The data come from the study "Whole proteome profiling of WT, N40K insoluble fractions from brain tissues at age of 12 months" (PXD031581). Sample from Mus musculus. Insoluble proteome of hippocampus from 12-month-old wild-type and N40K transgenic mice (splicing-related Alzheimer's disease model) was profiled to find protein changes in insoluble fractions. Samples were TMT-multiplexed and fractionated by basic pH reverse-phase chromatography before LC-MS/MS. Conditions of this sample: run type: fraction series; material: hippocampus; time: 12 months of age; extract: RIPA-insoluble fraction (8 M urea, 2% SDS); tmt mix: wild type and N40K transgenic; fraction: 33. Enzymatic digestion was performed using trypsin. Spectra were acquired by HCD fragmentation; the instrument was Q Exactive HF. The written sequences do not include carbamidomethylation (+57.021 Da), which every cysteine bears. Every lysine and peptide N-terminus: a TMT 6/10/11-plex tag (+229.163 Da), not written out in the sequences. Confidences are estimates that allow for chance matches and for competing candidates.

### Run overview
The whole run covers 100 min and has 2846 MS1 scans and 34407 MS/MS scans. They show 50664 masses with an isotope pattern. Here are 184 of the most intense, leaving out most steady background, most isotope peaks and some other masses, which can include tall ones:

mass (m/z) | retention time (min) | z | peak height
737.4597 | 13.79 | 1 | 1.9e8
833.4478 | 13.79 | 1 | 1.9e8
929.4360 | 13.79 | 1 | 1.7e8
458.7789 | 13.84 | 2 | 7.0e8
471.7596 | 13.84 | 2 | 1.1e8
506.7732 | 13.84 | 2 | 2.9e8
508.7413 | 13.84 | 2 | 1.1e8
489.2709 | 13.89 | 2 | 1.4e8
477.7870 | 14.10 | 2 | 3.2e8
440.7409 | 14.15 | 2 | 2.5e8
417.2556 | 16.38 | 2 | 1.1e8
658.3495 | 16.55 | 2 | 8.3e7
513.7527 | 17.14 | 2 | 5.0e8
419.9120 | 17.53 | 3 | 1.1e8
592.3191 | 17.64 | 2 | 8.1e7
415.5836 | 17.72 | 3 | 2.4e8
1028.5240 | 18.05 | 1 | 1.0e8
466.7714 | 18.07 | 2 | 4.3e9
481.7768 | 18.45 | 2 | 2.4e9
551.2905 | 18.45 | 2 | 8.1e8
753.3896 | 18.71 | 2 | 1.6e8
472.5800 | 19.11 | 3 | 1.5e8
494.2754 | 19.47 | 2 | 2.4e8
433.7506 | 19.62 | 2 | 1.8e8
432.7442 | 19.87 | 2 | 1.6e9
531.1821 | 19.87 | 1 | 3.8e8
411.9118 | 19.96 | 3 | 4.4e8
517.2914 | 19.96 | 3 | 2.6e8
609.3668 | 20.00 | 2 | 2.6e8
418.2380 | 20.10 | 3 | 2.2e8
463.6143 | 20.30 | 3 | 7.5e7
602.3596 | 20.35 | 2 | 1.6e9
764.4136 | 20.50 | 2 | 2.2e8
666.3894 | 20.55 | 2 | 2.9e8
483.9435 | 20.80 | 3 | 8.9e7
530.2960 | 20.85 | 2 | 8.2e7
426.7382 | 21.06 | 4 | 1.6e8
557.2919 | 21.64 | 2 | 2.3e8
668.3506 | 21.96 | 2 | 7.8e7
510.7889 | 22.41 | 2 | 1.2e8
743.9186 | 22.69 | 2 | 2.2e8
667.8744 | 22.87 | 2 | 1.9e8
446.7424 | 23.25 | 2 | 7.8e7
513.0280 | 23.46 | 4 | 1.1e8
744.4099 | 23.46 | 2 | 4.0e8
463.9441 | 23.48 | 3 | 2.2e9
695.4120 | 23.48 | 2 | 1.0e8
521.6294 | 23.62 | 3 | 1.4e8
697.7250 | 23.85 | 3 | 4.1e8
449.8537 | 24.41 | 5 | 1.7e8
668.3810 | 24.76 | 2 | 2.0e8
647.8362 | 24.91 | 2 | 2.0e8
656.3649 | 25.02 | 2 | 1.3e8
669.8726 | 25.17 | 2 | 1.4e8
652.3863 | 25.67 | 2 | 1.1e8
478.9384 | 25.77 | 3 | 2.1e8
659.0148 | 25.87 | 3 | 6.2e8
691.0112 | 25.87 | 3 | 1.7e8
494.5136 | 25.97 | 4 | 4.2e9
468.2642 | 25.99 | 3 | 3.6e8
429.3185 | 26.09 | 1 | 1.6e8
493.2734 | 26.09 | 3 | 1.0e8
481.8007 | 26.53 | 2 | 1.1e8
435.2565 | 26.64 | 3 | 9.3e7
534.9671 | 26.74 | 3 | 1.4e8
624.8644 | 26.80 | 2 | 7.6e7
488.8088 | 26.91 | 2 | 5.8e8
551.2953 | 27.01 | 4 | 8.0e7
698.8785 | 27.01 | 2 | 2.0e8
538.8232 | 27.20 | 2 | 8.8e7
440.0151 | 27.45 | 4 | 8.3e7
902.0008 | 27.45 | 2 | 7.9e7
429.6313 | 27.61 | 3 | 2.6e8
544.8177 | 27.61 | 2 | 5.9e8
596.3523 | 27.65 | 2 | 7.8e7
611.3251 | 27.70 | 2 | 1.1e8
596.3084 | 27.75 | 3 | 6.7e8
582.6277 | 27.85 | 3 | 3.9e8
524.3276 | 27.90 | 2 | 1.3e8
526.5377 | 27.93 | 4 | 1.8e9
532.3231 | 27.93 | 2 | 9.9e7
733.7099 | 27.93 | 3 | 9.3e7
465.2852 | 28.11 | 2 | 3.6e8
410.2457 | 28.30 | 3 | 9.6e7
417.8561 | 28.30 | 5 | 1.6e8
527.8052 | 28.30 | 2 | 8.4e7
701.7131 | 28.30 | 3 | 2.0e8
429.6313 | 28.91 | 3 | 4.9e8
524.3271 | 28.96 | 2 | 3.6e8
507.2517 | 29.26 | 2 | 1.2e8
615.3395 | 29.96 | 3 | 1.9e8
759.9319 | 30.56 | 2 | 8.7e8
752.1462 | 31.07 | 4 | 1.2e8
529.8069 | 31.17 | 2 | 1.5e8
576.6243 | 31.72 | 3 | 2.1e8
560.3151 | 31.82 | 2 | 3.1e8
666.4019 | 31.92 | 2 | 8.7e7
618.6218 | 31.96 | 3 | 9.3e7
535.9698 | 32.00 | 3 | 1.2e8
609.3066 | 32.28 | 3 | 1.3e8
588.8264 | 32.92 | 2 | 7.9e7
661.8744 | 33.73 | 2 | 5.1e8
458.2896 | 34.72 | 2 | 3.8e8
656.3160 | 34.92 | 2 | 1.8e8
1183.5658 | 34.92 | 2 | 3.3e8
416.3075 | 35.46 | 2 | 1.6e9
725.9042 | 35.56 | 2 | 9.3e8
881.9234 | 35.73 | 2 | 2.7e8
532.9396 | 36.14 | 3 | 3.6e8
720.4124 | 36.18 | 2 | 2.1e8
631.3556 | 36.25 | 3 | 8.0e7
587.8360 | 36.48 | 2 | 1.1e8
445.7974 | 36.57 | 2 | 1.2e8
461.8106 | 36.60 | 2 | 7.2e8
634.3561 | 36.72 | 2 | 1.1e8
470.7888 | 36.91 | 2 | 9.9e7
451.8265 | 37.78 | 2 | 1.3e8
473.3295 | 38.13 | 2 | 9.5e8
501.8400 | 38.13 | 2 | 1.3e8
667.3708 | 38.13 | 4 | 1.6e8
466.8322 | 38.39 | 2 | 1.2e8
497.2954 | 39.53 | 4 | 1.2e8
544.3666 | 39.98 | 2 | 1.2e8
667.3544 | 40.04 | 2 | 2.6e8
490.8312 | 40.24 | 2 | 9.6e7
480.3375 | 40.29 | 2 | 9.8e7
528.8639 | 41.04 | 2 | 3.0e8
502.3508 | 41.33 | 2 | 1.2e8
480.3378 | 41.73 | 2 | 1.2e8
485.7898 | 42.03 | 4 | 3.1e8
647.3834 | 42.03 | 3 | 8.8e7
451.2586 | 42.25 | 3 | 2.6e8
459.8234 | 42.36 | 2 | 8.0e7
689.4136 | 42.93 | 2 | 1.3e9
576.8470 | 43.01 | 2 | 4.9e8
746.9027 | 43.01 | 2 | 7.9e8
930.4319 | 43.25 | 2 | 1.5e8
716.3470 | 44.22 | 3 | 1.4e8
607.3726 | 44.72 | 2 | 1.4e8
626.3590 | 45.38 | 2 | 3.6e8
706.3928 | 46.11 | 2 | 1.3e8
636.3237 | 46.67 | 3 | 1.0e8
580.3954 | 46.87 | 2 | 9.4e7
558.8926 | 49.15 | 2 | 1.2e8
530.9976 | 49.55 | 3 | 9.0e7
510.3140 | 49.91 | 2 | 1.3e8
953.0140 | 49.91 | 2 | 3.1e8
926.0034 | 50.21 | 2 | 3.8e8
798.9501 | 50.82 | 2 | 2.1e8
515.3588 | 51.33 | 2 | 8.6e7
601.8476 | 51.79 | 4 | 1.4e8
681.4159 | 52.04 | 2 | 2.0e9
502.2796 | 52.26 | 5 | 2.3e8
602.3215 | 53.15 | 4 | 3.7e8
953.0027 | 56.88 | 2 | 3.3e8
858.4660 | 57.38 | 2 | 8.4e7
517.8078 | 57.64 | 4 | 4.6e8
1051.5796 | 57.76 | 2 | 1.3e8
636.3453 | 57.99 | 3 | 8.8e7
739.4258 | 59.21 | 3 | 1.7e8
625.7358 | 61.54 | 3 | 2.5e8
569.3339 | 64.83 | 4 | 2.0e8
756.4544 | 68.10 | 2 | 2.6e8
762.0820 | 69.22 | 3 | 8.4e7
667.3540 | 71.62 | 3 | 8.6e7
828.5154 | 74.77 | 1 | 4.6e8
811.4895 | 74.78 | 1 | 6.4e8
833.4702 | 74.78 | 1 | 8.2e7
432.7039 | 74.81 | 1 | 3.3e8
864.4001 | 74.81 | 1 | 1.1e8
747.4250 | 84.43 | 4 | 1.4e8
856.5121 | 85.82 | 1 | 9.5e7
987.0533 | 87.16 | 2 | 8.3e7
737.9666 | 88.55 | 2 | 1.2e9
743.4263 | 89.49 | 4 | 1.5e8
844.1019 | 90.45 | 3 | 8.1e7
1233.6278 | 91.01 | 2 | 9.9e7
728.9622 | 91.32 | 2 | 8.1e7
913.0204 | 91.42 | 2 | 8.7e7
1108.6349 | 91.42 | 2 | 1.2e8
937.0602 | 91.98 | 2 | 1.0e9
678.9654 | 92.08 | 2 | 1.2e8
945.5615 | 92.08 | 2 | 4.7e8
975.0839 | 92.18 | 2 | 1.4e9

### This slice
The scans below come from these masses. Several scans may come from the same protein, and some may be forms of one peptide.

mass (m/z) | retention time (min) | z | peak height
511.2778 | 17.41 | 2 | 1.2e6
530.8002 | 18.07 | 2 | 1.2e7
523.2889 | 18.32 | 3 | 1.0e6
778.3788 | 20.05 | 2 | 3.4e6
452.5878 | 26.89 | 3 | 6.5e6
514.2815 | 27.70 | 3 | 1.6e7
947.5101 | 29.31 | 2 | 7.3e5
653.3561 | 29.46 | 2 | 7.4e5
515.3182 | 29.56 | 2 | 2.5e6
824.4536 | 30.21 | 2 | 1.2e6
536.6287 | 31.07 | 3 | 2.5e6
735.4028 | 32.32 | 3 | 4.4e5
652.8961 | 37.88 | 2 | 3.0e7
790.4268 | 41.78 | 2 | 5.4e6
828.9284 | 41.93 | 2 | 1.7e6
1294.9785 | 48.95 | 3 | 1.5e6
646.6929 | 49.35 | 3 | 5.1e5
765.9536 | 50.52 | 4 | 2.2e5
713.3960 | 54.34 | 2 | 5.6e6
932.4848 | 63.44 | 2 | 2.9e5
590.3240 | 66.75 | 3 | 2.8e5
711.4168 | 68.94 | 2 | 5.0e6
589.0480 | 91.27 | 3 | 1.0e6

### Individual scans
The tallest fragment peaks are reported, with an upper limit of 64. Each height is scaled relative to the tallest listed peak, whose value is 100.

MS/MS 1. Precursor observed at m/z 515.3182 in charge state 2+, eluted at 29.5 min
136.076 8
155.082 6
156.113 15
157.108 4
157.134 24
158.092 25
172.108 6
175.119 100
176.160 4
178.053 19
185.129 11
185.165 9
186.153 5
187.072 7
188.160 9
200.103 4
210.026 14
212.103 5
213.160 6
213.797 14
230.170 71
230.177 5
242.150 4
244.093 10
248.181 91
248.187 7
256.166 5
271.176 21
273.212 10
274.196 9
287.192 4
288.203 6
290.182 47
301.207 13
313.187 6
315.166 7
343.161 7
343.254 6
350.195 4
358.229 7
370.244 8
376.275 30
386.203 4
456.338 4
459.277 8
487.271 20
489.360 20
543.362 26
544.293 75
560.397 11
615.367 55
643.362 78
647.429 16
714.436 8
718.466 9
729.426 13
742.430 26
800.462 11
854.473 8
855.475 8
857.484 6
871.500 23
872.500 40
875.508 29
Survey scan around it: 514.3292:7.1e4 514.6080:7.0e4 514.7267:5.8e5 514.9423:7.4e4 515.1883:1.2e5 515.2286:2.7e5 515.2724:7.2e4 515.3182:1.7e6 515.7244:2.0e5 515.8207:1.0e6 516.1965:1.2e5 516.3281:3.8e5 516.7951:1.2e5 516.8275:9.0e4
Ranking:
#1 AGEGVVLR | 0.99
Protein: Protein turtle homolog B (Igsf9b, E9PZ19)
Fragment ions: 157.108 is y1-H2O; 158.092 is y1-NH3; 175.119 is y1; 230.170 is whole tag; 244.093 is internal GEG; 256.166 is internal GVV; 271.176 is y2-NH3; 273.212 is a1; 288.203 is y2; 301.207 is b1; 343.161 is internal GEGV; 358.229 is b2; 370.244 is y3-NH3; 459.277 is a3; 487.271 is b3; 543.362 is y5; 544.293 is b4; 615.367 is a5; 643.362 is b5; 714.436 is a6; 729.426 is y7; 742.430 is b6

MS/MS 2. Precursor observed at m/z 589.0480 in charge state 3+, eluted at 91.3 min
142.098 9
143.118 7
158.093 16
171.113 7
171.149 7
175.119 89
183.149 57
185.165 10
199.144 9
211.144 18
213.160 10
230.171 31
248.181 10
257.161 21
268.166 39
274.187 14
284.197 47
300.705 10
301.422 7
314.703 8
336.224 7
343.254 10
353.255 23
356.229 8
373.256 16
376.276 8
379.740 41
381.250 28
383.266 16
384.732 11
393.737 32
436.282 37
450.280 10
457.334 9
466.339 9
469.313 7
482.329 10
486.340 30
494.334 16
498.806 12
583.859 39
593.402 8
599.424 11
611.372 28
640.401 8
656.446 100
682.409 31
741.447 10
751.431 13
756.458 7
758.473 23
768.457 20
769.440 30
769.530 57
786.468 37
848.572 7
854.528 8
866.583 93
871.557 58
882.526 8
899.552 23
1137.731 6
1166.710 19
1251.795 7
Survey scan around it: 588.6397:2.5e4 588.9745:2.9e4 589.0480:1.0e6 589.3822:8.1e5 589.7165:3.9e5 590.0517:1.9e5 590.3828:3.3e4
Ranking:
#1 LREASIPLGILVVR | 0.99
Protein: Diacylglycerol kinase iota (Dgki, D3YWQ0)
Fragment ions: 143.118 is internal LG-CO; 158.093 is y1-NH3; 171.113 is internal LG; 171.149 is internal VV-CO; 175.119 is y1; 183.149 is internal IP-CO; 185.165 is internal LV-CO; 199.144 is internal VV; 211.144 is internal IP; 213.160 is internal LV; 230.171 is whole tag; 257.161 is y2-NH3; 268.166 is internal PLG; 274.187 is y2; 284.197 is internal LGI; 314.703 is b3++; 343.254 is b1; 356.229 is y3-NH3; 373.256 is y3; 381.250 is internal IPLG; 383.266 is internal GILV; 384.732 is b5-H2O++; 393.737 is b5++; 450.280 is b6++; 469.313 is y4-NH3; 482.329 is b2-NH3; 486.340 is y4; 494.334 is internal PLGIL; 498.806 is b7++; 583.859 is b9++; 593.402 is internal PLGILV; 599.424 is y5; 611.372 is b3-NH3; 640.401 is b10++; 656.446 is y6; 682.409 is b4-NH3; 758.473 is a5; 768.457 is b5-H2O; 769.440 is b5-NH3; 769.530 is y7; 786.468 is b5; 866.583 is y8; 871.557 is a6; 882.526 is b6-NH3; 899.552 is b6; 1137.731 is y11; 1166.710 is b9

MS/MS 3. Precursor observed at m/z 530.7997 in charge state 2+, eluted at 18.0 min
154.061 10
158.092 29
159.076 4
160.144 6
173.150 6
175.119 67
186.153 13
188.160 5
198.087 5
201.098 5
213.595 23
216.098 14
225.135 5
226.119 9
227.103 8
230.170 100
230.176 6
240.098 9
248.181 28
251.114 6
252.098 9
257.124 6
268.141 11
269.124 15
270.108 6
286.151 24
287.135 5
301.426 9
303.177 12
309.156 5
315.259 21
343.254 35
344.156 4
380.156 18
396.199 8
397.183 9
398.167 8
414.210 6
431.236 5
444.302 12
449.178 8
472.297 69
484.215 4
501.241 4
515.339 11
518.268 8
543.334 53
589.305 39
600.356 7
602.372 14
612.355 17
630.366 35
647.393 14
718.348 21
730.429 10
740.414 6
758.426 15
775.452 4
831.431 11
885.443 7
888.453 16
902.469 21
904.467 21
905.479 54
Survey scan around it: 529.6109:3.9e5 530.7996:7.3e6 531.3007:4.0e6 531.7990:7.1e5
Ranking:
#1 LEASQQR | 0.99
Protein: Ciliary rootlet coiled-coil protein 2 (Crocc2, F6XLV1)
Fragment ions: 158.092 is y1-NH3; 159.076 is internal AS; 175.119 is y1; 198.087 is internal SQ-H2O; 216.098 is internal SQ; 230.170 is whole tag; 257.124 is internal QQ; 269.124 is internal ASQ-H2O; 286.151 is y2-NH3; 287.135 is internal ASQ; 303.177 is y2; 315.259 is a1; 343.254 is b1; 344.156 is internal SQQ; 414.210 is y3-NH3; 431.236 is y3; 444.302 is a2; 472.297 is b2; 501.241 is y4-NH3; 515.339 is a3; 518.268 is y4; 543.334 is b3; 589.305 is y5; 602.372 is a4; 612.355 is b4-H2O; 630.366 is b4; 718.348 is y6; 730.429 is a5; 740.414 is b5-H2O; 758.426 is b5

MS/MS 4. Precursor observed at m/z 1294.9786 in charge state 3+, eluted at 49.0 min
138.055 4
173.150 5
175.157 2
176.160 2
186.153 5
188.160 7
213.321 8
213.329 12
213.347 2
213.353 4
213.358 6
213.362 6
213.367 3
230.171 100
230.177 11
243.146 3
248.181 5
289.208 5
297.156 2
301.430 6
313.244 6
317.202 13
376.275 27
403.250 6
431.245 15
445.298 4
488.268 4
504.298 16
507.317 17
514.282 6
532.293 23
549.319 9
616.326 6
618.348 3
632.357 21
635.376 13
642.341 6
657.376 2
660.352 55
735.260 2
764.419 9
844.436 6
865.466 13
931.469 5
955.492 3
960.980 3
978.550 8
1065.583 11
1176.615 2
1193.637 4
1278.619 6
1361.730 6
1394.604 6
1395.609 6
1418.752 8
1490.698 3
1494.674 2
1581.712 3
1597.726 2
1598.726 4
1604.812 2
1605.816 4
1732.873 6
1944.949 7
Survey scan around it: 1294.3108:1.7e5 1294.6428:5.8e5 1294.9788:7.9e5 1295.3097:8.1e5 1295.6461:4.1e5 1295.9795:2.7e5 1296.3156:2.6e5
Ranking:
#1 SNTQPSSCSSEVSKPDGAGEGPAQSLTEQMK as its M+1 isotope | 0.99
Protein: Sequestosome-1 (Sqstm1, Q64337)
Fragment ions: 230.171 is whole tag; 289.208 is a1; 297.156 is internal PAQ; 317.202 is b1; 376.275 is y1; 403.250 is a2; 431.245 is b2; 445.298 is internal SK; 504.298 is a3; 507.317 is y2; 514.282 is b3-H2O; 532.293 is b3; 618.348 is y3-NH3; 632.357 is a4; 635.376 is y3; 642.341 is b4-H2O; 657.376 is internal SKPD; 660.352 is b4; 764.419 is y4; 844.436 is b6; 865.466 is y5; 931.469 is b7; 960.980 is b14-NH3++; 978.550 is y6; 1065.583 is y7; 1176.615 is y8-NH3; 1193.637 is y8; 1361.730 is y10; 1394.604 is b11; 1395.609 is b11 M+1; 1418.752 is y11; 1604.812 is y13; 1605.816 is y13 M+1; 1732.873 is y15; 1944.949 is y17

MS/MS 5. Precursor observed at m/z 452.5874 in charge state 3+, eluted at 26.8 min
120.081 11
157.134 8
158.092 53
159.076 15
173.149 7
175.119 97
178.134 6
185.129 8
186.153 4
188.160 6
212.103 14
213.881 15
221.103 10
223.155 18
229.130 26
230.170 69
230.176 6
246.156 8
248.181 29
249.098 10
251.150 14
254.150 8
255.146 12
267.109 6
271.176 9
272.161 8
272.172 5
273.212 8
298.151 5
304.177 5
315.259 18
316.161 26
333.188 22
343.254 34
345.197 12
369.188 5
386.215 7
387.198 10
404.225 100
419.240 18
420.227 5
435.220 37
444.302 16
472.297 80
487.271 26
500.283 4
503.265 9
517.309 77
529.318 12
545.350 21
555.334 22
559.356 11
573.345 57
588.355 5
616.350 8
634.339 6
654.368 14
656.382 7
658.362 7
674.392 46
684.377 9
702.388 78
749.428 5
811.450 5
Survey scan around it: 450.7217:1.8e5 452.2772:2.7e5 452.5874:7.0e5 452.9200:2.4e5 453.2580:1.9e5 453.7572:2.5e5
Ranking:
#1 LETEHLASAR | 0.99
Protein: Ciliary rootlet coiled-coil protein 2 (Crocc2, F6XLV1)
Fragment ions: 157.134 is internal LA-CO; 158.092 is y1-NH3; 159.076 is internal AS; 175.119 is y1; 185.129 is internal LA; 223.155 is internal HL-CO; 229.130 is y2-NH3; 230.170 is whole tag; 246.156 is y2; 249.098 is internal EH-H2O; 251.150 is internal HL; 254.150 is internal LAS-H2O; 267.109 is internal EH; 272.161 is internal LAS; 315.259 is a1; 316.161 is y3-NH3; 333.188 is y3; 343.254 is b1; 386.215 is y4-H2O; 387.198 is y4-NH3; 404.225 is y4; 420.227 is b5++; 444.302 is a2; 472.297 is b2; 500.283 is y5-NH3; 517.309 is y5; 545.350 is a3; 555.334 is b3-H2O; 573.345 is b3; 654.368 is y6; 674.392 is a4; 684.377 is b4-H2O; 702.388 is b4

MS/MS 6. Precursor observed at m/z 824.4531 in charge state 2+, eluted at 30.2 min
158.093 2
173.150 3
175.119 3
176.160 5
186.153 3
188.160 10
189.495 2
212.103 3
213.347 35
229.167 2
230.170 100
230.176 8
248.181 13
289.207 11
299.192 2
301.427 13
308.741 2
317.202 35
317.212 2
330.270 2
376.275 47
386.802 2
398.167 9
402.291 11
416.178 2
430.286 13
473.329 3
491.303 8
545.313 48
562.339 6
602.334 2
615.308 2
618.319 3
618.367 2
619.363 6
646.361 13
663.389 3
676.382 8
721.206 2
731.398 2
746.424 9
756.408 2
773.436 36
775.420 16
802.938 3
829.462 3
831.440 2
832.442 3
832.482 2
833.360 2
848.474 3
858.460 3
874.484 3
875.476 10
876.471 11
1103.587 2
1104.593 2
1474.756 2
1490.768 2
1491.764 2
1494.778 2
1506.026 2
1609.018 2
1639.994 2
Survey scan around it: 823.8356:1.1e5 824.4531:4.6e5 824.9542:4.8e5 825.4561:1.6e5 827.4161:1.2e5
Ranking:
#1 SIDTQTPGGADK | 0.99
Protein: Protein FAM117B (Fam117b, Q3U3E2)
Fragment ions: 212.103 is internal PGG; 230.170 is whole tag; 289.207 is a1; 317.202 is b1; 376.275 is y1; 398.167 is internal PGGAD; 402.291 is a2; 430.286 is b2; 491.303 is y2; 545.313 is b3; 562.339 is y3; 602.334 is y4-NH3; 618.367 is a4; 619.363 is y4; 646.361 is b4; 676.382 is y5; 756.408 is b5-H2O; 773.436 is y6; 874.484 is y7; 1103.587 is y9; 1104.593 is y9 M+1

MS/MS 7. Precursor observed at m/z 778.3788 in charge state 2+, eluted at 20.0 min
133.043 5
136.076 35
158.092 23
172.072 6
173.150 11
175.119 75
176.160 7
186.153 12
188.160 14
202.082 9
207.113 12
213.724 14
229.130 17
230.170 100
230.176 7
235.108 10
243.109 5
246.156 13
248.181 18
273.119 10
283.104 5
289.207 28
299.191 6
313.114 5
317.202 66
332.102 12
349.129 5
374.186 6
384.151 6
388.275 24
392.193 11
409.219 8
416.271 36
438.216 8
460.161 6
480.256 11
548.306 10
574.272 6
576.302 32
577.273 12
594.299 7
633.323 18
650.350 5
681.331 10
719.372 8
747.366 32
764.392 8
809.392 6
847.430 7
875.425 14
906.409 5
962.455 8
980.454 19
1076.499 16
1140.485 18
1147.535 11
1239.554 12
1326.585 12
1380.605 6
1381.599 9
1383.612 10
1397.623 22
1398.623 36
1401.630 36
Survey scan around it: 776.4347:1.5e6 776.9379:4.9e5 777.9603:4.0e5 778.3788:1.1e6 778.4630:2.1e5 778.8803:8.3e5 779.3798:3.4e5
Ranking:
#1 SVCGNQSNAYAR | 0.99
Protein: HECT domain E3 ubiquitin protein ligase 4 (Hectd4, E9Q2E4)
Fragment ions: 133.043 is imm C(cam); 136.076 is imm Y; 158.092 is y1-NH3; 172.072 is internal GN; 175.119 is y1; 202.082 is internal SN; 207.113 is internal AY-CO; 229.130 is y2-NH3; 230.170 is whole tag; 235.108 is internal AY; 243.109 is internal NQ; 246.156 is y2; 273.119 is internal SNA; 289.207 is a1; 317.202 is b1; 332.102 is internal CGN; 388.275 is a2; 392.193 is y3-NH3; 409.219 is y3; 416.271 is b2; 460.161 is internal CGNQ; 480.256 is y4; 548.306 is a3; 576.302 is b3; 577.273 is y5-NH3; 594.299 is y5; 633.323 is b4; 681.331 is y6; 719.372 is a5; 747.366 is b5; 809.392 is y7; 847.430 is a6; 875.425 is b6; 906.409 is y8-NH3; 962.455 is b7; 980.454 is y9; 1076.499 is b8; 1140.485 is y10; 1147.535 is b9; 1239.554 is y11

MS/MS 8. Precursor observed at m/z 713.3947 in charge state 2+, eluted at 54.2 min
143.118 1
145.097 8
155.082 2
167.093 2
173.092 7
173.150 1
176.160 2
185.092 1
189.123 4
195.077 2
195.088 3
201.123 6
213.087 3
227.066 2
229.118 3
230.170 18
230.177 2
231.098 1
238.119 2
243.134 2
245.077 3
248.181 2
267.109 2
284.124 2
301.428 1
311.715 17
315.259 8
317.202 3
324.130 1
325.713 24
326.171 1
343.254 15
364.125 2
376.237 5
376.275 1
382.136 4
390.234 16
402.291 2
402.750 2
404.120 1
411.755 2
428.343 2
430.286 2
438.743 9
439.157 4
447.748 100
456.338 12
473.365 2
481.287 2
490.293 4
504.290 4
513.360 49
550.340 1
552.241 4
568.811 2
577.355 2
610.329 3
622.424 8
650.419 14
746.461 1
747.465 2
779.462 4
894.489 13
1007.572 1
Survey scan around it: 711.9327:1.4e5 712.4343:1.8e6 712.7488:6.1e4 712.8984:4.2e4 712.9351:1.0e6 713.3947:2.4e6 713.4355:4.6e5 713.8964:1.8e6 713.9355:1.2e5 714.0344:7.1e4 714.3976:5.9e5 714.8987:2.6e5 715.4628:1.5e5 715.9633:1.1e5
Ranking:
#1 IIGHEDLETAV | 0.99
Protein: Diacylglycerol kinase iota (Dgki, D3YWQ0)
Fragment ions: 145.097 is internal TA-CO; 155.082 is internal TA-H2O; 167.093 is internal GH-CO; 173.092 is internal TA; 189.123 is y2; 195.088 is internal GH; 201.123 is internal DL-CO; 213.087 is internal ET-H2O; 227.066 is internal ED-H2O; 229.118 is internal DL; 230.170 is whole tag; 231.098 is internal ET; 243.134 is internal LE; 245.077 is internal ED; 267.109 is internal HE; 315.259 is a1; 324.130 is internal GHE; 343.254 is b1; 364.125 is internal HED-H2O; 382.136 is internal HED; 390.234 is b5++; 428.343 is a2; 438.743 is b6-H2O++; 439.157 is internal GHED; 447.748 is b6++; 456.338 is b2; 504.290 is b7++; 513.360 is b3; 568.811 is b8++; 610.329 is b9-H2O++; 622.424 is a4; 650.419 is b4; 779.462 is b5; 894.489 is b6; 1007.572 is b7

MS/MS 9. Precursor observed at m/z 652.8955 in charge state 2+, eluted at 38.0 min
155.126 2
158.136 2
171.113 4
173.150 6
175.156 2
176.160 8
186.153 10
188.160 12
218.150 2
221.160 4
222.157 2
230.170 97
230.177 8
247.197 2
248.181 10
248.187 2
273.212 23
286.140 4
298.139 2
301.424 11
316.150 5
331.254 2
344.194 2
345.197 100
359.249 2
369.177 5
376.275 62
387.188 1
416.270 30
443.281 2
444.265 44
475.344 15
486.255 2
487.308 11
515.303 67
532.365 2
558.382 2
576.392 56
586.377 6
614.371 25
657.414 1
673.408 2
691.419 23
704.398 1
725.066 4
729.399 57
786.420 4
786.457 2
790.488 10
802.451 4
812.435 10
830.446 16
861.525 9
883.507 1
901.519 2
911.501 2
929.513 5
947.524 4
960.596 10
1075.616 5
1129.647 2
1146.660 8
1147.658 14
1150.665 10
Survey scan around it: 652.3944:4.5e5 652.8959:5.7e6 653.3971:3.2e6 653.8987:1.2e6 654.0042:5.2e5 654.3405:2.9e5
Ranking:
#1 DVAVDTVK | 0.99
Protein: Synaptojanin-1 (Synj1, Q8CHC4)
Fragment ions: 171.113 is internal VA; 230.170 is whole tag; 286.140 is internal AVD; 298.139 is internal VDT-H2O; 316.150 is internal VDT; 345.197 is b1; 359.249 is y1-NH3; 376.275 is y1; 387.188 is internal AVDT; 416.270 is a2; 444.265 is b2; 475.344 is y2; 487.308 is a3; 515.303 is b3; 558.382 is y3-H2O; 576.392 is y3; 586.377 is a4; 614.371 is b4; 673.408 is y4-H2O; 691.419 is y4; 729.399 is b5; 790.488 is y5; 802.451 is a6; 812.435 is b6-H2O; 830.446 is b6; 861.525 is y6; 901.519 is a7; 911.501 is b7-H2O; 929.513 is b7; 960.596 is y7

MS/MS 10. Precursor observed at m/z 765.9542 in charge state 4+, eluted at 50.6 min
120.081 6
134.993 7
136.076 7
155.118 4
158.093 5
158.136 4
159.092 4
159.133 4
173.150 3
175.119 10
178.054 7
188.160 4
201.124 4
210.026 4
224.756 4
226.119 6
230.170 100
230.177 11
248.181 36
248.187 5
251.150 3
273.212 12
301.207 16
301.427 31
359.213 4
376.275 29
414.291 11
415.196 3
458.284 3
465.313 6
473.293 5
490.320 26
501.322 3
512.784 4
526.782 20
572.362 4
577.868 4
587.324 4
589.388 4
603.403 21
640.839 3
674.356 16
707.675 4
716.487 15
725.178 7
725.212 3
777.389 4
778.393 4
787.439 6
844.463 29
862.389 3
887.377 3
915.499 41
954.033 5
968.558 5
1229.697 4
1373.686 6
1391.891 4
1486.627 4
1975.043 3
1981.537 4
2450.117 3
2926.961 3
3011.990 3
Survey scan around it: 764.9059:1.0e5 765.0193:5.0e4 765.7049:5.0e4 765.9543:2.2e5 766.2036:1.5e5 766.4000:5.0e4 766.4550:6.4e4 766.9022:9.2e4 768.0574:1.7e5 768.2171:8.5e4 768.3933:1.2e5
Ranking:
#1 AISAKPQPYSRPQSSSSILINK as its M+1 isotope | 0.80
#2 AISAKPQPYSRPQ[+0.9840]SSSSILINK | 0.10
Protein: Pleckstrin homology domain containing, family G (with RhoGef domain) member 1 (Plekhg1, A0A5F8MPP0)
Fragment ions, taking the likeliest candidate: 136.076 is imm Y; 230.170 is whole tag; 273.212 is a1; 301.207 is b1; 376.275 is y1; 414.291 is b2; 465.313 is b5++; 473.293 is y2-NH3; 490.320 is y2; 501.322 is b3; 572.362 is b4; 577.868 is b7++; 603.403 is y3; 716.487 is y4

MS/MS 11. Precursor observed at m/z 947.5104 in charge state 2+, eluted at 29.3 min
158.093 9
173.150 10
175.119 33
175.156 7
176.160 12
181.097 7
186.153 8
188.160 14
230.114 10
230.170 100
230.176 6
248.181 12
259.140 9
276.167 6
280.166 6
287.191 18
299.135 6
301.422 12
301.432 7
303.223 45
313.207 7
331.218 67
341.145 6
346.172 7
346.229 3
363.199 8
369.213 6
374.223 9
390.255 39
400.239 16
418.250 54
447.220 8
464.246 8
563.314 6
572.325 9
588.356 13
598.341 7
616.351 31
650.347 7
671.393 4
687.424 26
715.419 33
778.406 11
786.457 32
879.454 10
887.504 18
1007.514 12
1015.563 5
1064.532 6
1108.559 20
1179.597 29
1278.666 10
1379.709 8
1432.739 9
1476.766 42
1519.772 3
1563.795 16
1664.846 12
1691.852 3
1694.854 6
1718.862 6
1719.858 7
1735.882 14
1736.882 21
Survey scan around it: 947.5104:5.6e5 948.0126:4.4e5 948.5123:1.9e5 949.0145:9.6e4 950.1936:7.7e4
Ranking:
#1 TSPTVATQTGASVTSTR | 0.99
Protein: Protein FAM117B (Fam117b, Q3U3E2)
Fragment ions: 158.093 is y1-NH3; 175.119 is y1; 230.114 is internal TQ; 230.170 is whole tag; 259.140 is y2-NH3; 276.167 is y2; 303.223 is a1; 331.218 is b1; 346.172 is y3-NH3; 363.199 is y3; 369.213 is internal PTVA; 390.255 is a2; 400.239 is b2-H2O; 418.250 is b2; 447.220 is y4-NH3; 464.246 is y4; 563.314 is y5; 588.356 is a4; 598.341 is b4-H2O; 616.351 is b4; 650.347 is y6; 687.424 is a5; 715.419 is b5; 778.406 is y8; 786.457 is b6; 879.454 is y9; 887.504 is b7; 1007.514 is y10; 1015.563 is b8; 1108.559 is y11; 1179.597 is y12; 1278.666 is y13; 1379.709 is y14; 1476.766 is y15; 1563.795 is y16

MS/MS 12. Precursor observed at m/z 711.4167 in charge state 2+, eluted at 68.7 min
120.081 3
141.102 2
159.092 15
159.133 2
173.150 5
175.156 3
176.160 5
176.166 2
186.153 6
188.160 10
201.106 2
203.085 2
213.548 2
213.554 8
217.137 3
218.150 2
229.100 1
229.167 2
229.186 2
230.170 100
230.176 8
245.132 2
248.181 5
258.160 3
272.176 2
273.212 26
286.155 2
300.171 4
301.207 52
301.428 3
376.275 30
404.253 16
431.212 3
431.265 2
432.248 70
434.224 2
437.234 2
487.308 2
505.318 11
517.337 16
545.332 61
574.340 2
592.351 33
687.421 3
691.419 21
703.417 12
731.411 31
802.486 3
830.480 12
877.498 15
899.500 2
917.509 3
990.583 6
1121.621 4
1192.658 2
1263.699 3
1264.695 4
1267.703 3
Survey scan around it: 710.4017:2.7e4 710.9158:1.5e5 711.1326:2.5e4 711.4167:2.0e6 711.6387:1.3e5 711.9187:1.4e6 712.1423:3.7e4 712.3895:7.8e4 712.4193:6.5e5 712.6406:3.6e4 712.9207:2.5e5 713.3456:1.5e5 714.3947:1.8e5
Ranking:
#1 AMLWVSEK | 0.99
Protein: ATP-dependent 6-phosphofructokinase, liver type (Pfkl, P12382)
Fragment ions: 159.092 is imm W; 217.137 is internal ML-CO; 230.170 is whole tag; 245.132 is internal ML; 258.160 is internal WV-CO; 272.176 is internal LW-CO; 273.212 is a1; 286.155 is internal WV; 300.171 is internal LW; 301.207 is b1; 376.275 is y1; 404.253 is a2; 431.212 is internal MLW; 432.248 is b2; 487.308 is y2-H2O; 505.318 is y2; 517.337 is a3; 545.332 is b3; 574.340 is y3-H2O; 592.351 is y3; 691.419 is y4; 703.417 is a4; 731.411 is b4; 802.486 is a5; 830.480 is b5; 877.498 is y5; 899.500 is b6-H2O; 917.509 is b6; 990.583 is y6; 1121.621 is y7

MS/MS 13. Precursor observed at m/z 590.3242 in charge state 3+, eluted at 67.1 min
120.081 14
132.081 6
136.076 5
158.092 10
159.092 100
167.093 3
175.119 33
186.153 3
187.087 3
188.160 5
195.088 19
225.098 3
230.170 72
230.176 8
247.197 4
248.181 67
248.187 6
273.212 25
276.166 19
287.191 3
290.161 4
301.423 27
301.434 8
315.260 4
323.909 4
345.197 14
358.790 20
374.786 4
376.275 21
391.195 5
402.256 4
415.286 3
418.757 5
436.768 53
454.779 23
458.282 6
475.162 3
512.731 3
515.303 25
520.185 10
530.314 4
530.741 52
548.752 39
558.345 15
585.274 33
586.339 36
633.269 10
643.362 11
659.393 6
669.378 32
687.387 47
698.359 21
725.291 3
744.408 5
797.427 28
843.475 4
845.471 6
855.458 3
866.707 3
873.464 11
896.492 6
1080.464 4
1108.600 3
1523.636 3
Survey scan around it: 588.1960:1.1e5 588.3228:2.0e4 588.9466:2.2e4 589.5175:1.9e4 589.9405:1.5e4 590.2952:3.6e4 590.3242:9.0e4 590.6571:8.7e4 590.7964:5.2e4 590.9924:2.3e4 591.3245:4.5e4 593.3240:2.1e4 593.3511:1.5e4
Ranking:
#1 DLGATWVVLGHSER | 0.99
Protein: Triosephosphate isomerase (Tpi1, P17751)
Fragment ions: 158.092 is y1-NH3; 159.092 is imm W; 175.119 is y1; 230.170 is whole tag; 345.197 is b1; 391.195 is y3; 458.282 is b2; 515.303 is b3; 558.345 is a4; 585.274 is y5; 586.339 is b4; 659.393 is a5; 669.378 is b5-H2O; 687.387 is b5; 698.359 is y6; 797.427 is y7; 845.471 is a6; 855.458 is b6-H2O; 873.464 is b6; 896.492 is y8

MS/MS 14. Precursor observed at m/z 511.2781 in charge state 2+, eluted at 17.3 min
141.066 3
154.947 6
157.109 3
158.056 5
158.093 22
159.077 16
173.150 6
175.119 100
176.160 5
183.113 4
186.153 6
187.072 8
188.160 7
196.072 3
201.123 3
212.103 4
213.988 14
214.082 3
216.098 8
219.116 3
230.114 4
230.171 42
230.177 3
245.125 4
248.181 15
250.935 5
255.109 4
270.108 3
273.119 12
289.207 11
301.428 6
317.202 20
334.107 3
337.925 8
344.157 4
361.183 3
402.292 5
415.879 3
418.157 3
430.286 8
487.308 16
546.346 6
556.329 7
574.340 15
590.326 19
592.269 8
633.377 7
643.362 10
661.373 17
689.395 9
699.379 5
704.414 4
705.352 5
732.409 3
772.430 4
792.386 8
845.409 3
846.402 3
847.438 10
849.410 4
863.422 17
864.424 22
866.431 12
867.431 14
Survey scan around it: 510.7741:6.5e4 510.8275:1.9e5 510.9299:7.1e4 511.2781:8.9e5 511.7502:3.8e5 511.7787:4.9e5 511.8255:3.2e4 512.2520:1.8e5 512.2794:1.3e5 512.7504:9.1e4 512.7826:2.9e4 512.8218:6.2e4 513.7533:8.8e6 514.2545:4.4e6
Ranking:
#1 SLGSSADR | 0.99
Protein: HECT-type E3 ubiquitin transferase (Herc1, E9PZP8)
Fragment ions: 141.066 is internal SA-H2O; 157.109 is y1-H2O; 158.093 is y1-NH3; 159.077 is internal SA; 175.119 is y1; 187.072 is internal AD; 216.098 is y4-NH3++; 230.171 is whole tag; 273.119 is y2-NH3; 289.207 is a1; 317.202 is b1; 344.157 is y3-NH3; 361.183 is y3; 402.292 is a2; 430.286 is b2; 487.308 is b3; 546.346 is a4; 556.329 is b4-H2O; 574.340 is b4; 592.269 is y6; 633.377 is a5; 643.362 is b5-H2O; 661.373 is b5; 704.414 is a6; 705.352 is y7; 732.409 is b6; 847.438 is b7

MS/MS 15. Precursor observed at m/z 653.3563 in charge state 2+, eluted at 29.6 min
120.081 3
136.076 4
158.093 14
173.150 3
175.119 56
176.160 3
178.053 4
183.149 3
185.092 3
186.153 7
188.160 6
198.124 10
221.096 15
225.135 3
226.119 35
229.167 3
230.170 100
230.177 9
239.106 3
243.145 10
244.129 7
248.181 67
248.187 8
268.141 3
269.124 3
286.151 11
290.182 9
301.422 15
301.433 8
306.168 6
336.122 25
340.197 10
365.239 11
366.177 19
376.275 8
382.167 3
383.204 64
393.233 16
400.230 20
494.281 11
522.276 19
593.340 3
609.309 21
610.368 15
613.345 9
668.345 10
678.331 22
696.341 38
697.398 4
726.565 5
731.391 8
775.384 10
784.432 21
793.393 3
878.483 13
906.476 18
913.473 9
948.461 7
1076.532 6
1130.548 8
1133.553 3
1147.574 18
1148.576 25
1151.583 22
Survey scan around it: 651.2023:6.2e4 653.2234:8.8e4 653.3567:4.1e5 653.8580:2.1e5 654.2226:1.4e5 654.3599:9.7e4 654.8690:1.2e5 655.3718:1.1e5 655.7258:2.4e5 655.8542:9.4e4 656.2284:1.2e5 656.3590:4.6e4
Ranking:
#1 YESSPLPQR | 0.99
Protein: Transmembrane protein 126A (Tmem126a, Q9D8Y1)
Fragment ions: 136.076 is imm Y; 158.093 is y1-NH3; 175.119 is y1; 185.092 is internal SP; 198.124 is internal PQ-CO; 226.119 is internal PQ; 230.170 is whole tag; 286.151 is y2-NH3; 340.197 is y6-H2O++; 365.239 is a1; 383.204 is y3-NH3; 393.233 is b1; 400.230 is y3; 494.281 is a2; 522.276 is b2; 593.340 is y5-NH3; 609.309 is b3; 610.368 is y5; 668.345 is a4; 678.331 is b4-H2O; 696.341 is b4; 697.398 is y6; 775.384 is b5-H2O; 784.432 is y7; 793.393 is b5; 878.483 is a6; 906.476 is b6; 913.473 is y8

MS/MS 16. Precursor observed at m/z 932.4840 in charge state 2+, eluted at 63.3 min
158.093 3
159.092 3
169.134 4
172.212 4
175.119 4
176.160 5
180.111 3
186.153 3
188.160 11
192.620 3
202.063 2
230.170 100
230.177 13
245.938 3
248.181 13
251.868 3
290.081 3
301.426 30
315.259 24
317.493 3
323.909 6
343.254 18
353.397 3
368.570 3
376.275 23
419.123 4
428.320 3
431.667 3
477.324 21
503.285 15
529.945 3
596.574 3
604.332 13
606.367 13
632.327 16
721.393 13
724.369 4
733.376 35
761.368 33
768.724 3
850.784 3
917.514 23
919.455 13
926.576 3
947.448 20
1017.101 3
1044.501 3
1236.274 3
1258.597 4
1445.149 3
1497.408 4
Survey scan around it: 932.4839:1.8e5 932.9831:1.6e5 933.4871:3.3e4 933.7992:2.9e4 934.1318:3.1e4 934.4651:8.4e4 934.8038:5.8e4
Ranking:
#1 LCEEWPVDETK | 0.99
Protein: Ubiquinol-cytochrome c reductase complex assembly factor 2 (Uqcc2, Q9CQY6)
Fragment ions: 159.092 is imm W; 230.170 is whole tag; 290.081 is internal CE; 315.259 is a1; 343.254 is b1; 376.275 is y1; 419.123 is internal CEE; 477.324 is y2; 503.285 is b2; 604.332 is a3; 606.367 is y3; 632.327 is b3; 721.393 is y4; 733.376 is a4; 761.368 is b4; 917.514 is y6; 919.455 is a5; 947.448 is b5; 1044.501 is b6; 1258.597 is b8

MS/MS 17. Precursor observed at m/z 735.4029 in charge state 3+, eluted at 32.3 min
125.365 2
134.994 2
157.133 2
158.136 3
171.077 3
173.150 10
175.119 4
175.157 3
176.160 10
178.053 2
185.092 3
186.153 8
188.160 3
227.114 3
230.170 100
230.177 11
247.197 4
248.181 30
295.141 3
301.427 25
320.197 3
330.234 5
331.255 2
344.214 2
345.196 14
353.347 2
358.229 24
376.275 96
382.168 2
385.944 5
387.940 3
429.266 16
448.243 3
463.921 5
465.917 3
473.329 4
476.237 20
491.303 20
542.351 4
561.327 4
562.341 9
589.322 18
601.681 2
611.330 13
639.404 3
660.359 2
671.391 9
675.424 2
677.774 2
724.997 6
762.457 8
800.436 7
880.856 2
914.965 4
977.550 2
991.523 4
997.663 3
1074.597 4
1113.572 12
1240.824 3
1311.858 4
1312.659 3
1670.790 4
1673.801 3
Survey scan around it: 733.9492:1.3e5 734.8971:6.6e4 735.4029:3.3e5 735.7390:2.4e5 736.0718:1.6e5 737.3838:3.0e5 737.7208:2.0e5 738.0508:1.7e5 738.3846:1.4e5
Ranking:
#1 QALEESSRPSQSLADK | 0.99
Protein: Ciliary rootlet coiled-coil protein 2 (Crocc2, F6XLV1)
Fragment ions: 230.170 is whole tag; 330.234 is a1; 358.229 is b1; 376.275 is y1; 429.266 is b2; 491.303 is y2; 542.351 is b3; 562.341 is y3; 671.391 is b4; 675.424 is y4; 762.457 is y5; 800.436 is b5; 914.965 is b15++; 977.550 is y7; 1074.597 is y8; 1113.572 is b8-NH3

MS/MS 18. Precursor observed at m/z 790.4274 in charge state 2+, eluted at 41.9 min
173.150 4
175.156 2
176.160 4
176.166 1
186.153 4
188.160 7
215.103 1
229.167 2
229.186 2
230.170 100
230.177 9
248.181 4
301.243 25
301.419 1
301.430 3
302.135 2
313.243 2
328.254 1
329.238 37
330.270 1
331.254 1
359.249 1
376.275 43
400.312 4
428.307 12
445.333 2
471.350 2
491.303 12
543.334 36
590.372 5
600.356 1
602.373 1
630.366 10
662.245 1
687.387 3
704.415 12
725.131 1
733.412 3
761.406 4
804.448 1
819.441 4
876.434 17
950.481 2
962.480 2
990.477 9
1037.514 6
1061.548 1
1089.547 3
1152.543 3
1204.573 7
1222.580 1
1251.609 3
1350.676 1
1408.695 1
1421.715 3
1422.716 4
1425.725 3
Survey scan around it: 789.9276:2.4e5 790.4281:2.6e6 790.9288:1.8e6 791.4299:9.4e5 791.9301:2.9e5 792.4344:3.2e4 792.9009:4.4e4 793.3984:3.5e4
Ranking:
#1 VVDSMDNVDK | 0.99
Protein: Large ribosomal subunit protein uL29m (Mrpl47, Q8K2Y7)
Fragment ions: 215.103 is internal VD; 230.170 is whole tag; 301.243 is a1; 302.135 is internal VDS; 329.238 is b1; 359.249 is y1-NH3; 376.275 is y1; 400.312 is a2; 428.307 is b2; 491.303 is y2; 543.334 is b3; 590.372 is y3; 602.373 is a4; 630.366 is b4; 687.387 is y4-NH3; 704.415 is y4; 733.412 is a5; 761.406 is b5; 819.441 is y5; 876.434 is b6; 950.481 is y6; 962.480 is a7; 990.477 is b7; 1037.514 is y7; 1061.548 is a8; 1089.547 is b8; 1152.543 is y8; 1204.573 is b9; 1251.609 is y9

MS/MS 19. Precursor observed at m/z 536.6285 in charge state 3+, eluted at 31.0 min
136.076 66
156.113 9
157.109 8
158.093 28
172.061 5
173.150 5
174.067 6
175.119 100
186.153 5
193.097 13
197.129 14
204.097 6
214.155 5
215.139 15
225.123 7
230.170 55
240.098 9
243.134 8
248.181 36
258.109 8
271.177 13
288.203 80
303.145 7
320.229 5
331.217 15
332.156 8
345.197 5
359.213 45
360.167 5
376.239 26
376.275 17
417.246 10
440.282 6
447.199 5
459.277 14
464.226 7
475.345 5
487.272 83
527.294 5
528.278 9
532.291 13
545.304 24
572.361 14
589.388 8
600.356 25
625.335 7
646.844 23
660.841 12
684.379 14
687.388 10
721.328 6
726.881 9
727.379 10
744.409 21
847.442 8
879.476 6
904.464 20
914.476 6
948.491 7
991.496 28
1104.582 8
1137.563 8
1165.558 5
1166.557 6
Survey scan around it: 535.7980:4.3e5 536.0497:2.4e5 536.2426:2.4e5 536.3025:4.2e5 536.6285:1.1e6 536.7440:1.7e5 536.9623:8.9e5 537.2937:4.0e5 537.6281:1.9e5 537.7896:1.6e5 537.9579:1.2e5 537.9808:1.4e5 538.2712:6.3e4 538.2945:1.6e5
Ranking:
#1 EQLSGYRQELR | 0.99
Protein: Ciliary rootlet coiled-coil protein 2 (Crocc2, F6XLV1)
Fragment ions: 136.076 is imm Y; 157.109 is y1-H2O; 158.093 is y1-NH3; 175.119 is y1; 215.139 is internal EL-CO; 225.123 is internal EL-H2O; 230.170 is whole tag; 240.098 is internal QE-H2O; 243.134 is internal EL; 258.109 is internal QE; 271.177 is y2-NH3; 288.203 is y2; 331.217 is a1; 359.213 is b1; 417.246 is y3; 459.277 is a2; 464.226 is internal SGYR; 487.272 is b2; 527.294 is y4-H2O; 528.278 is y4-NH3; 532.291 is b7++; 545.304 is y4; 572.361 is a3; 600.356 is b3; 625.335 is y10++; 660.841 is b9++; 684.379 is y5-NH3; 687.388 is b4; 727.379 is b5-NH3; 744.409 is b5; 847.442 is y6-NH3; 904.464 is y7-NH3; 991.496 is y8-NH3; 1104.582 is y9-NH3

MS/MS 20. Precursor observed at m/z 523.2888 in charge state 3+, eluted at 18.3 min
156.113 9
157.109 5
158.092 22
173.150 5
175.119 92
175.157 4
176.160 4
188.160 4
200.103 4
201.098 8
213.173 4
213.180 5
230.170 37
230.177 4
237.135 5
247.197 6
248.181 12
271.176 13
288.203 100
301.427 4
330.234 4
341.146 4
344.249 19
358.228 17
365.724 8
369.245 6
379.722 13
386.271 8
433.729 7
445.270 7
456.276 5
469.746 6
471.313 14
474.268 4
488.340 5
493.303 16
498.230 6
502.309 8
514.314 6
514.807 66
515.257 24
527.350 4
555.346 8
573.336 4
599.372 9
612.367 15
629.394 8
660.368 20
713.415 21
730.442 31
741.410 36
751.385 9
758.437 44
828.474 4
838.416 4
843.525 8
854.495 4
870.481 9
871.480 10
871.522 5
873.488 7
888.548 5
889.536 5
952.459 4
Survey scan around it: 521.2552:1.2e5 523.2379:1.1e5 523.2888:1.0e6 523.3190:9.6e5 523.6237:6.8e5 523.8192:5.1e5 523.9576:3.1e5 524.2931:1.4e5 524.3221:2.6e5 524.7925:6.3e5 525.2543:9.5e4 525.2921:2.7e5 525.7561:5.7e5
Ranking:
#1 QLQNSPRPGGER | 0.99
Protein: Pleckstrin homology domain containing, family G (with RhoGef domain) member 1 (Plekhg1, A0A5F8MPP0)
Fragment ions: 157.109 is y1-H2O; 158.092 is y1-NH3; 175.119 is y1; 230.170 is whole tag; 330.234 is a1; 341.146 is internal PGGE; 358.228 is b1; 471.313 is b2; 498.230 is y5-NH3; 515.257 is y5; 599.372 is b3; 713.415 is b4; 751.385 is y7-NH3; 838.416 is y8-NH3; 952.459 is y9-NH3

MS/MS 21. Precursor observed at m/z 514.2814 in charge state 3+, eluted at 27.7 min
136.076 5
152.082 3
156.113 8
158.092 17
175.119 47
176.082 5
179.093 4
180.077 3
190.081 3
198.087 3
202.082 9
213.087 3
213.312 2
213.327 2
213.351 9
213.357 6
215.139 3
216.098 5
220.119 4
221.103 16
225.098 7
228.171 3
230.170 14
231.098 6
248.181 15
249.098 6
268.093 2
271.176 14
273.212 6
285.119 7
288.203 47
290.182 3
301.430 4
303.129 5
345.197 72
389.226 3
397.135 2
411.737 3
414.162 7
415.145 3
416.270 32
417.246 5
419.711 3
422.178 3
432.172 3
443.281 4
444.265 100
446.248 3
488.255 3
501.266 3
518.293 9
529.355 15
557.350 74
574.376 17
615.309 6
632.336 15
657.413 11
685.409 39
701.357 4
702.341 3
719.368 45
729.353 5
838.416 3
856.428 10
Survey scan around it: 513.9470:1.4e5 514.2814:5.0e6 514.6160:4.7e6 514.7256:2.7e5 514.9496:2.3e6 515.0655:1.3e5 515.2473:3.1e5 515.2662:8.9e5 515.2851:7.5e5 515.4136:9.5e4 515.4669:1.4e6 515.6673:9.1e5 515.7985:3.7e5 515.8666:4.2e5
Ranking:
#1 DVLQHSNTELR | 0.99
Protein: Ciliary rootlet coiled-coil protein 2 (Crocc2, F6XLV1)
Fragment ions: 158.092 is y1-NH3; 175.119 is y1; 198.087 is internal NT-H2O; 202.082 is internal SN; 213.087 is internal TE-H2O; 216.098 is internal NT; 225.098 is internal HS; 230.170 is whole tag; 231.098 is internal TE; 271.176 is y2-NH3; 285.119 is internal SNT-H2O; 288.203 is y2; 303.129 is internal SNT; 345.197 is b1; 411.737 is b5++; 416.270 is a2; 417.246 is y3; 419.711 is y7-H2O++; 432.172 is internal SNTE; 444.265 is b2; 446.248 is b6-H2O++; 501.266 is y4-NH3; 518.293 is y4; 529.355 is a3; 557.350 is b3; 615.309 is y5-NH3; 632.336 is y5; 657.413 is a4; 685.409 is b4; 701.357 is y6-H2O; 702.341 is y6-NH3; 719.368 is y6; 838.416 is y7-H2O; 856.428 is y7

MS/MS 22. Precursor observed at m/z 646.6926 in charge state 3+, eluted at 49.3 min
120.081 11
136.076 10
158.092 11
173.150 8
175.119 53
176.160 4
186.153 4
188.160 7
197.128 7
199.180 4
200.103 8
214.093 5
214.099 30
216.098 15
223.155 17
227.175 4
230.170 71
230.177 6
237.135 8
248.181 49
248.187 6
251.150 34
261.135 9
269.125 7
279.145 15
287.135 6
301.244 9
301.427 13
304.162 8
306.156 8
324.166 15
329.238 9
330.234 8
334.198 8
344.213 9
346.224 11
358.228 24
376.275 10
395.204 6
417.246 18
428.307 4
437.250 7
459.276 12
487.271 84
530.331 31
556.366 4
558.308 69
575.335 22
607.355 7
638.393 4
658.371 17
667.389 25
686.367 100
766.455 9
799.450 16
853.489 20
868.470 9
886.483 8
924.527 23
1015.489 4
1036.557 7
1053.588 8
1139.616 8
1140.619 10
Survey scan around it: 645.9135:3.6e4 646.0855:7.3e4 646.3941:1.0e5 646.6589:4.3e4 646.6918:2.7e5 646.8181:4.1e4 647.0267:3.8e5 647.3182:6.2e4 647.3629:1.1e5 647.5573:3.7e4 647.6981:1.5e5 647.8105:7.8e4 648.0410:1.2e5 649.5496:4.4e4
Ranking:
#1 QEAQLSQASVHLLER | 0.99
Protein: Ciliary rootlet coiled-coil protein 2 (Crocc2, F6XLV1)
Fragment ions: 158.092 is y1-NH3; 175.119 is y1; 199.180 is internal LL-CO; 200.103 is internal AQ; 216.098 is internal SQ; 223.155 is internal HL-CO; 227.175 is internal LL; 230.170 is whole tag; 237.135 is internal VH; 251.150 is internal HL; 287.135 is y2-NH3; 304.162 is y2; 306.156 is internal SVH-H2O; 324.166 is internal SVH; 330.234 is a1; 334.198 is y5++; 358.228 is b1; 395.204 is internal ASVH; 417.246 is y3; 437.250 is internal SVHL; 459.276 is a2; 487.271 is b2; 530.331 is y4; 558.308 is b3; 658.371 is a4; 667.389 is y5; 686.367 is b4; 766.455 is y6; 799.450 is b5; 853.489 is y7; 868.470 is b6-H2O; 886.483 is b6; 924.527 is y8; 1139.616 is y10; 1140.619 is y10 M+1

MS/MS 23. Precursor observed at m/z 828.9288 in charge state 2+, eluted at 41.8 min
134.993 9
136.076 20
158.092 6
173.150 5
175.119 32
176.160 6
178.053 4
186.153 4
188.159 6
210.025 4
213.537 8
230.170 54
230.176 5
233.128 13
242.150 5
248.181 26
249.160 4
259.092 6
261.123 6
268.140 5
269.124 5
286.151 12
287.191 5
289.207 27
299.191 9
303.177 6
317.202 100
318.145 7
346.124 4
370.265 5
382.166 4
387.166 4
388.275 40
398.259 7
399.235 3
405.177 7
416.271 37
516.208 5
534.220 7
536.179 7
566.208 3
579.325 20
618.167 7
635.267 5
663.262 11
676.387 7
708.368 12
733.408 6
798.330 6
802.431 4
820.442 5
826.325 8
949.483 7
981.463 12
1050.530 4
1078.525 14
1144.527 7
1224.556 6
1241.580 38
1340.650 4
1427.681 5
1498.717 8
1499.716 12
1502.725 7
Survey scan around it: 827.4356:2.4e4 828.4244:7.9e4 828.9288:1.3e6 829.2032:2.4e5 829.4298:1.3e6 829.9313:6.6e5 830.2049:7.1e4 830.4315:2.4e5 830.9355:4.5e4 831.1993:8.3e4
Ranking:
#1 SVPYGSEEYLQR | 0.99
Protein: AarF domain-containing protein kinase 1 (Adck1, Q9D0L4)
Fragment ions: 136.076 is imm Y; 158.092 is y1-NH3; 175.119 is y1; 230.170 is whole tag; 233.128 is internal PY-CO; 242.150 is internal LQ; 259.092 is internal EE; 261.123 is internal PY; 286.151 is y2-NH3; 289.207 is a1; 303.177 is y2; 317.202 is b1; 318.145 is internal PYG; 346.124 is internal SEE; 388.275 is a2; 398.259 is b2-H2O; 399.235 is y3-NH3; 405.177 is internal PYGS; 416.271 is b2; 534.220 is internal PYGSE; 579.325 is y4; 663.262 is internal PYGSEE; 676.387 is b4; 708.368 is y5; 733.408 is b5; 802.431 is b6-H2O; 820.442 is b6; 949.483 is b7; 981.463 is y8; 1050.530 is a8; 1078.525 is b8; 1144.527 is y9; 1224.556 is y10-NH3; 1241.580 is b9; 1340.650 is y11

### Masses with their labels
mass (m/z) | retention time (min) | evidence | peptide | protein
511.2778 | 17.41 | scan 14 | SLGSSADR | Herc1
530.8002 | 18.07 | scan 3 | LEASQQR | Crocc2
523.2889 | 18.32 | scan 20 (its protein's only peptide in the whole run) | QLQNSPRPGGER | Plekhg1 (rests on one peptide)
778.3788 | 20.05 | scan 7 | SVCGNQSNAYAR | Hectd4
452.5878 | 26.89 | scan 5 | LETEHLASAR | Crocc2
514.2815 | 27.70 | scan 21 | DVLQHSNTELR | Crocc2
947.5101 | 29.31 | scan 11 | TSPTVATQTGASVTSTR | Fam117b
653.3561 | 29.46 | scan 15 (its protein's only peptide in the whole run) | YESSPLPQR | Tmem126a (rests on one peptide)
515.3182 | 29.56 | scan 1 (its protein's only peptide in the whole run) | AGEGVVLR | Igsf9b (rests on one peptide)
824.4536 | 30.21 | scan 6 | SIDTQTPGGADK | Fam117b
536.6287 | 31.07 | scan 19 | EQLSGYRQELR | Crocc2
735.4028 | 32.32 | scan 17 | QALEESSRPSQSLADK | Crocc2
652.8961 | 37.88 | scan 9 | DVAVDTVK | Synj1
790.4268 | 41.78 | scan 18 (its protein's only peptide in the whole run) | VVDSMDNVDK | Mrpl47 (rests on one peptide)
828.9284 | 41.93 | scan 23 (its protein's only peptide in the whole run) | SVPYGSEEYLQR | Adck1 (rests on one peptide)
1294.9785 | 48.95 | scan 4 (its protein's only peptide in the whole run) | SNTQPSSCSSEVSKPDGAGEGPAQSLTEQMK as its M+1 isotope | Sqstm1 (rests on one peptide)
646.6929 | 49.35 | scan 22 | QEAQLSQASVHLLER | Crocc2
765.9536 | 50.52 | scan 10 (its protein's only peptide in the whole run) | AISAKPQPYSRPQSSSSILINK as its M+1 isotope (uncertain) | Plekhg1 (rests on one peptide)
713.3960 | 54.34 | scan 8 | IIGHEDLETAV | Dgki
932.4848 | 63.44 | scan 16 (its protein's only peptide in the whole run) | LCEEWPVDETK | Uqcc2 (rests on one peptide)
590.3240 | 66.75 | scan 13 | DLGATWVVLGHSER | Tpi1
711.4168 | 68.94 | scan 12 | AMLWVSEK | Pfkl
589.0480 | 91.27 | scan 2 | LREASIPLGILVVR | Dgki

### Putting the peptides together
- Scans 2 and 8: 2 peptides of Diacylglycerol kinase iota (Dgki, D3YWQ0). These scans cover residues 741-754 and 1040-1050 of its 1050 residues.
- Scans 3, 5, 17, 19, 21 and 22: 6 peptides of Ciliary rootlet coiled-coil protein 2 (Crocc2, F6XLV1). These scans cover residues 156-162, 459-469, 494-508, 1103-1113, 1478-1487 and 1505-1520 of its 1638 residues.
- Scans 6 and 11: 2 peptides of Protein FAM117B (Fam117b, Q3U3E2). These scans cover residues 101-117 and 386-397 of its 584 residues.
- Scans 10 and 20: 2 peptides of Pleckstrin homology domain containing, family G (with RhoGef domain) member 1 (Plekhg1, A0A5F8MPP0). These scans cover residues 715-726 and 1256-1277 of its 1465 residues.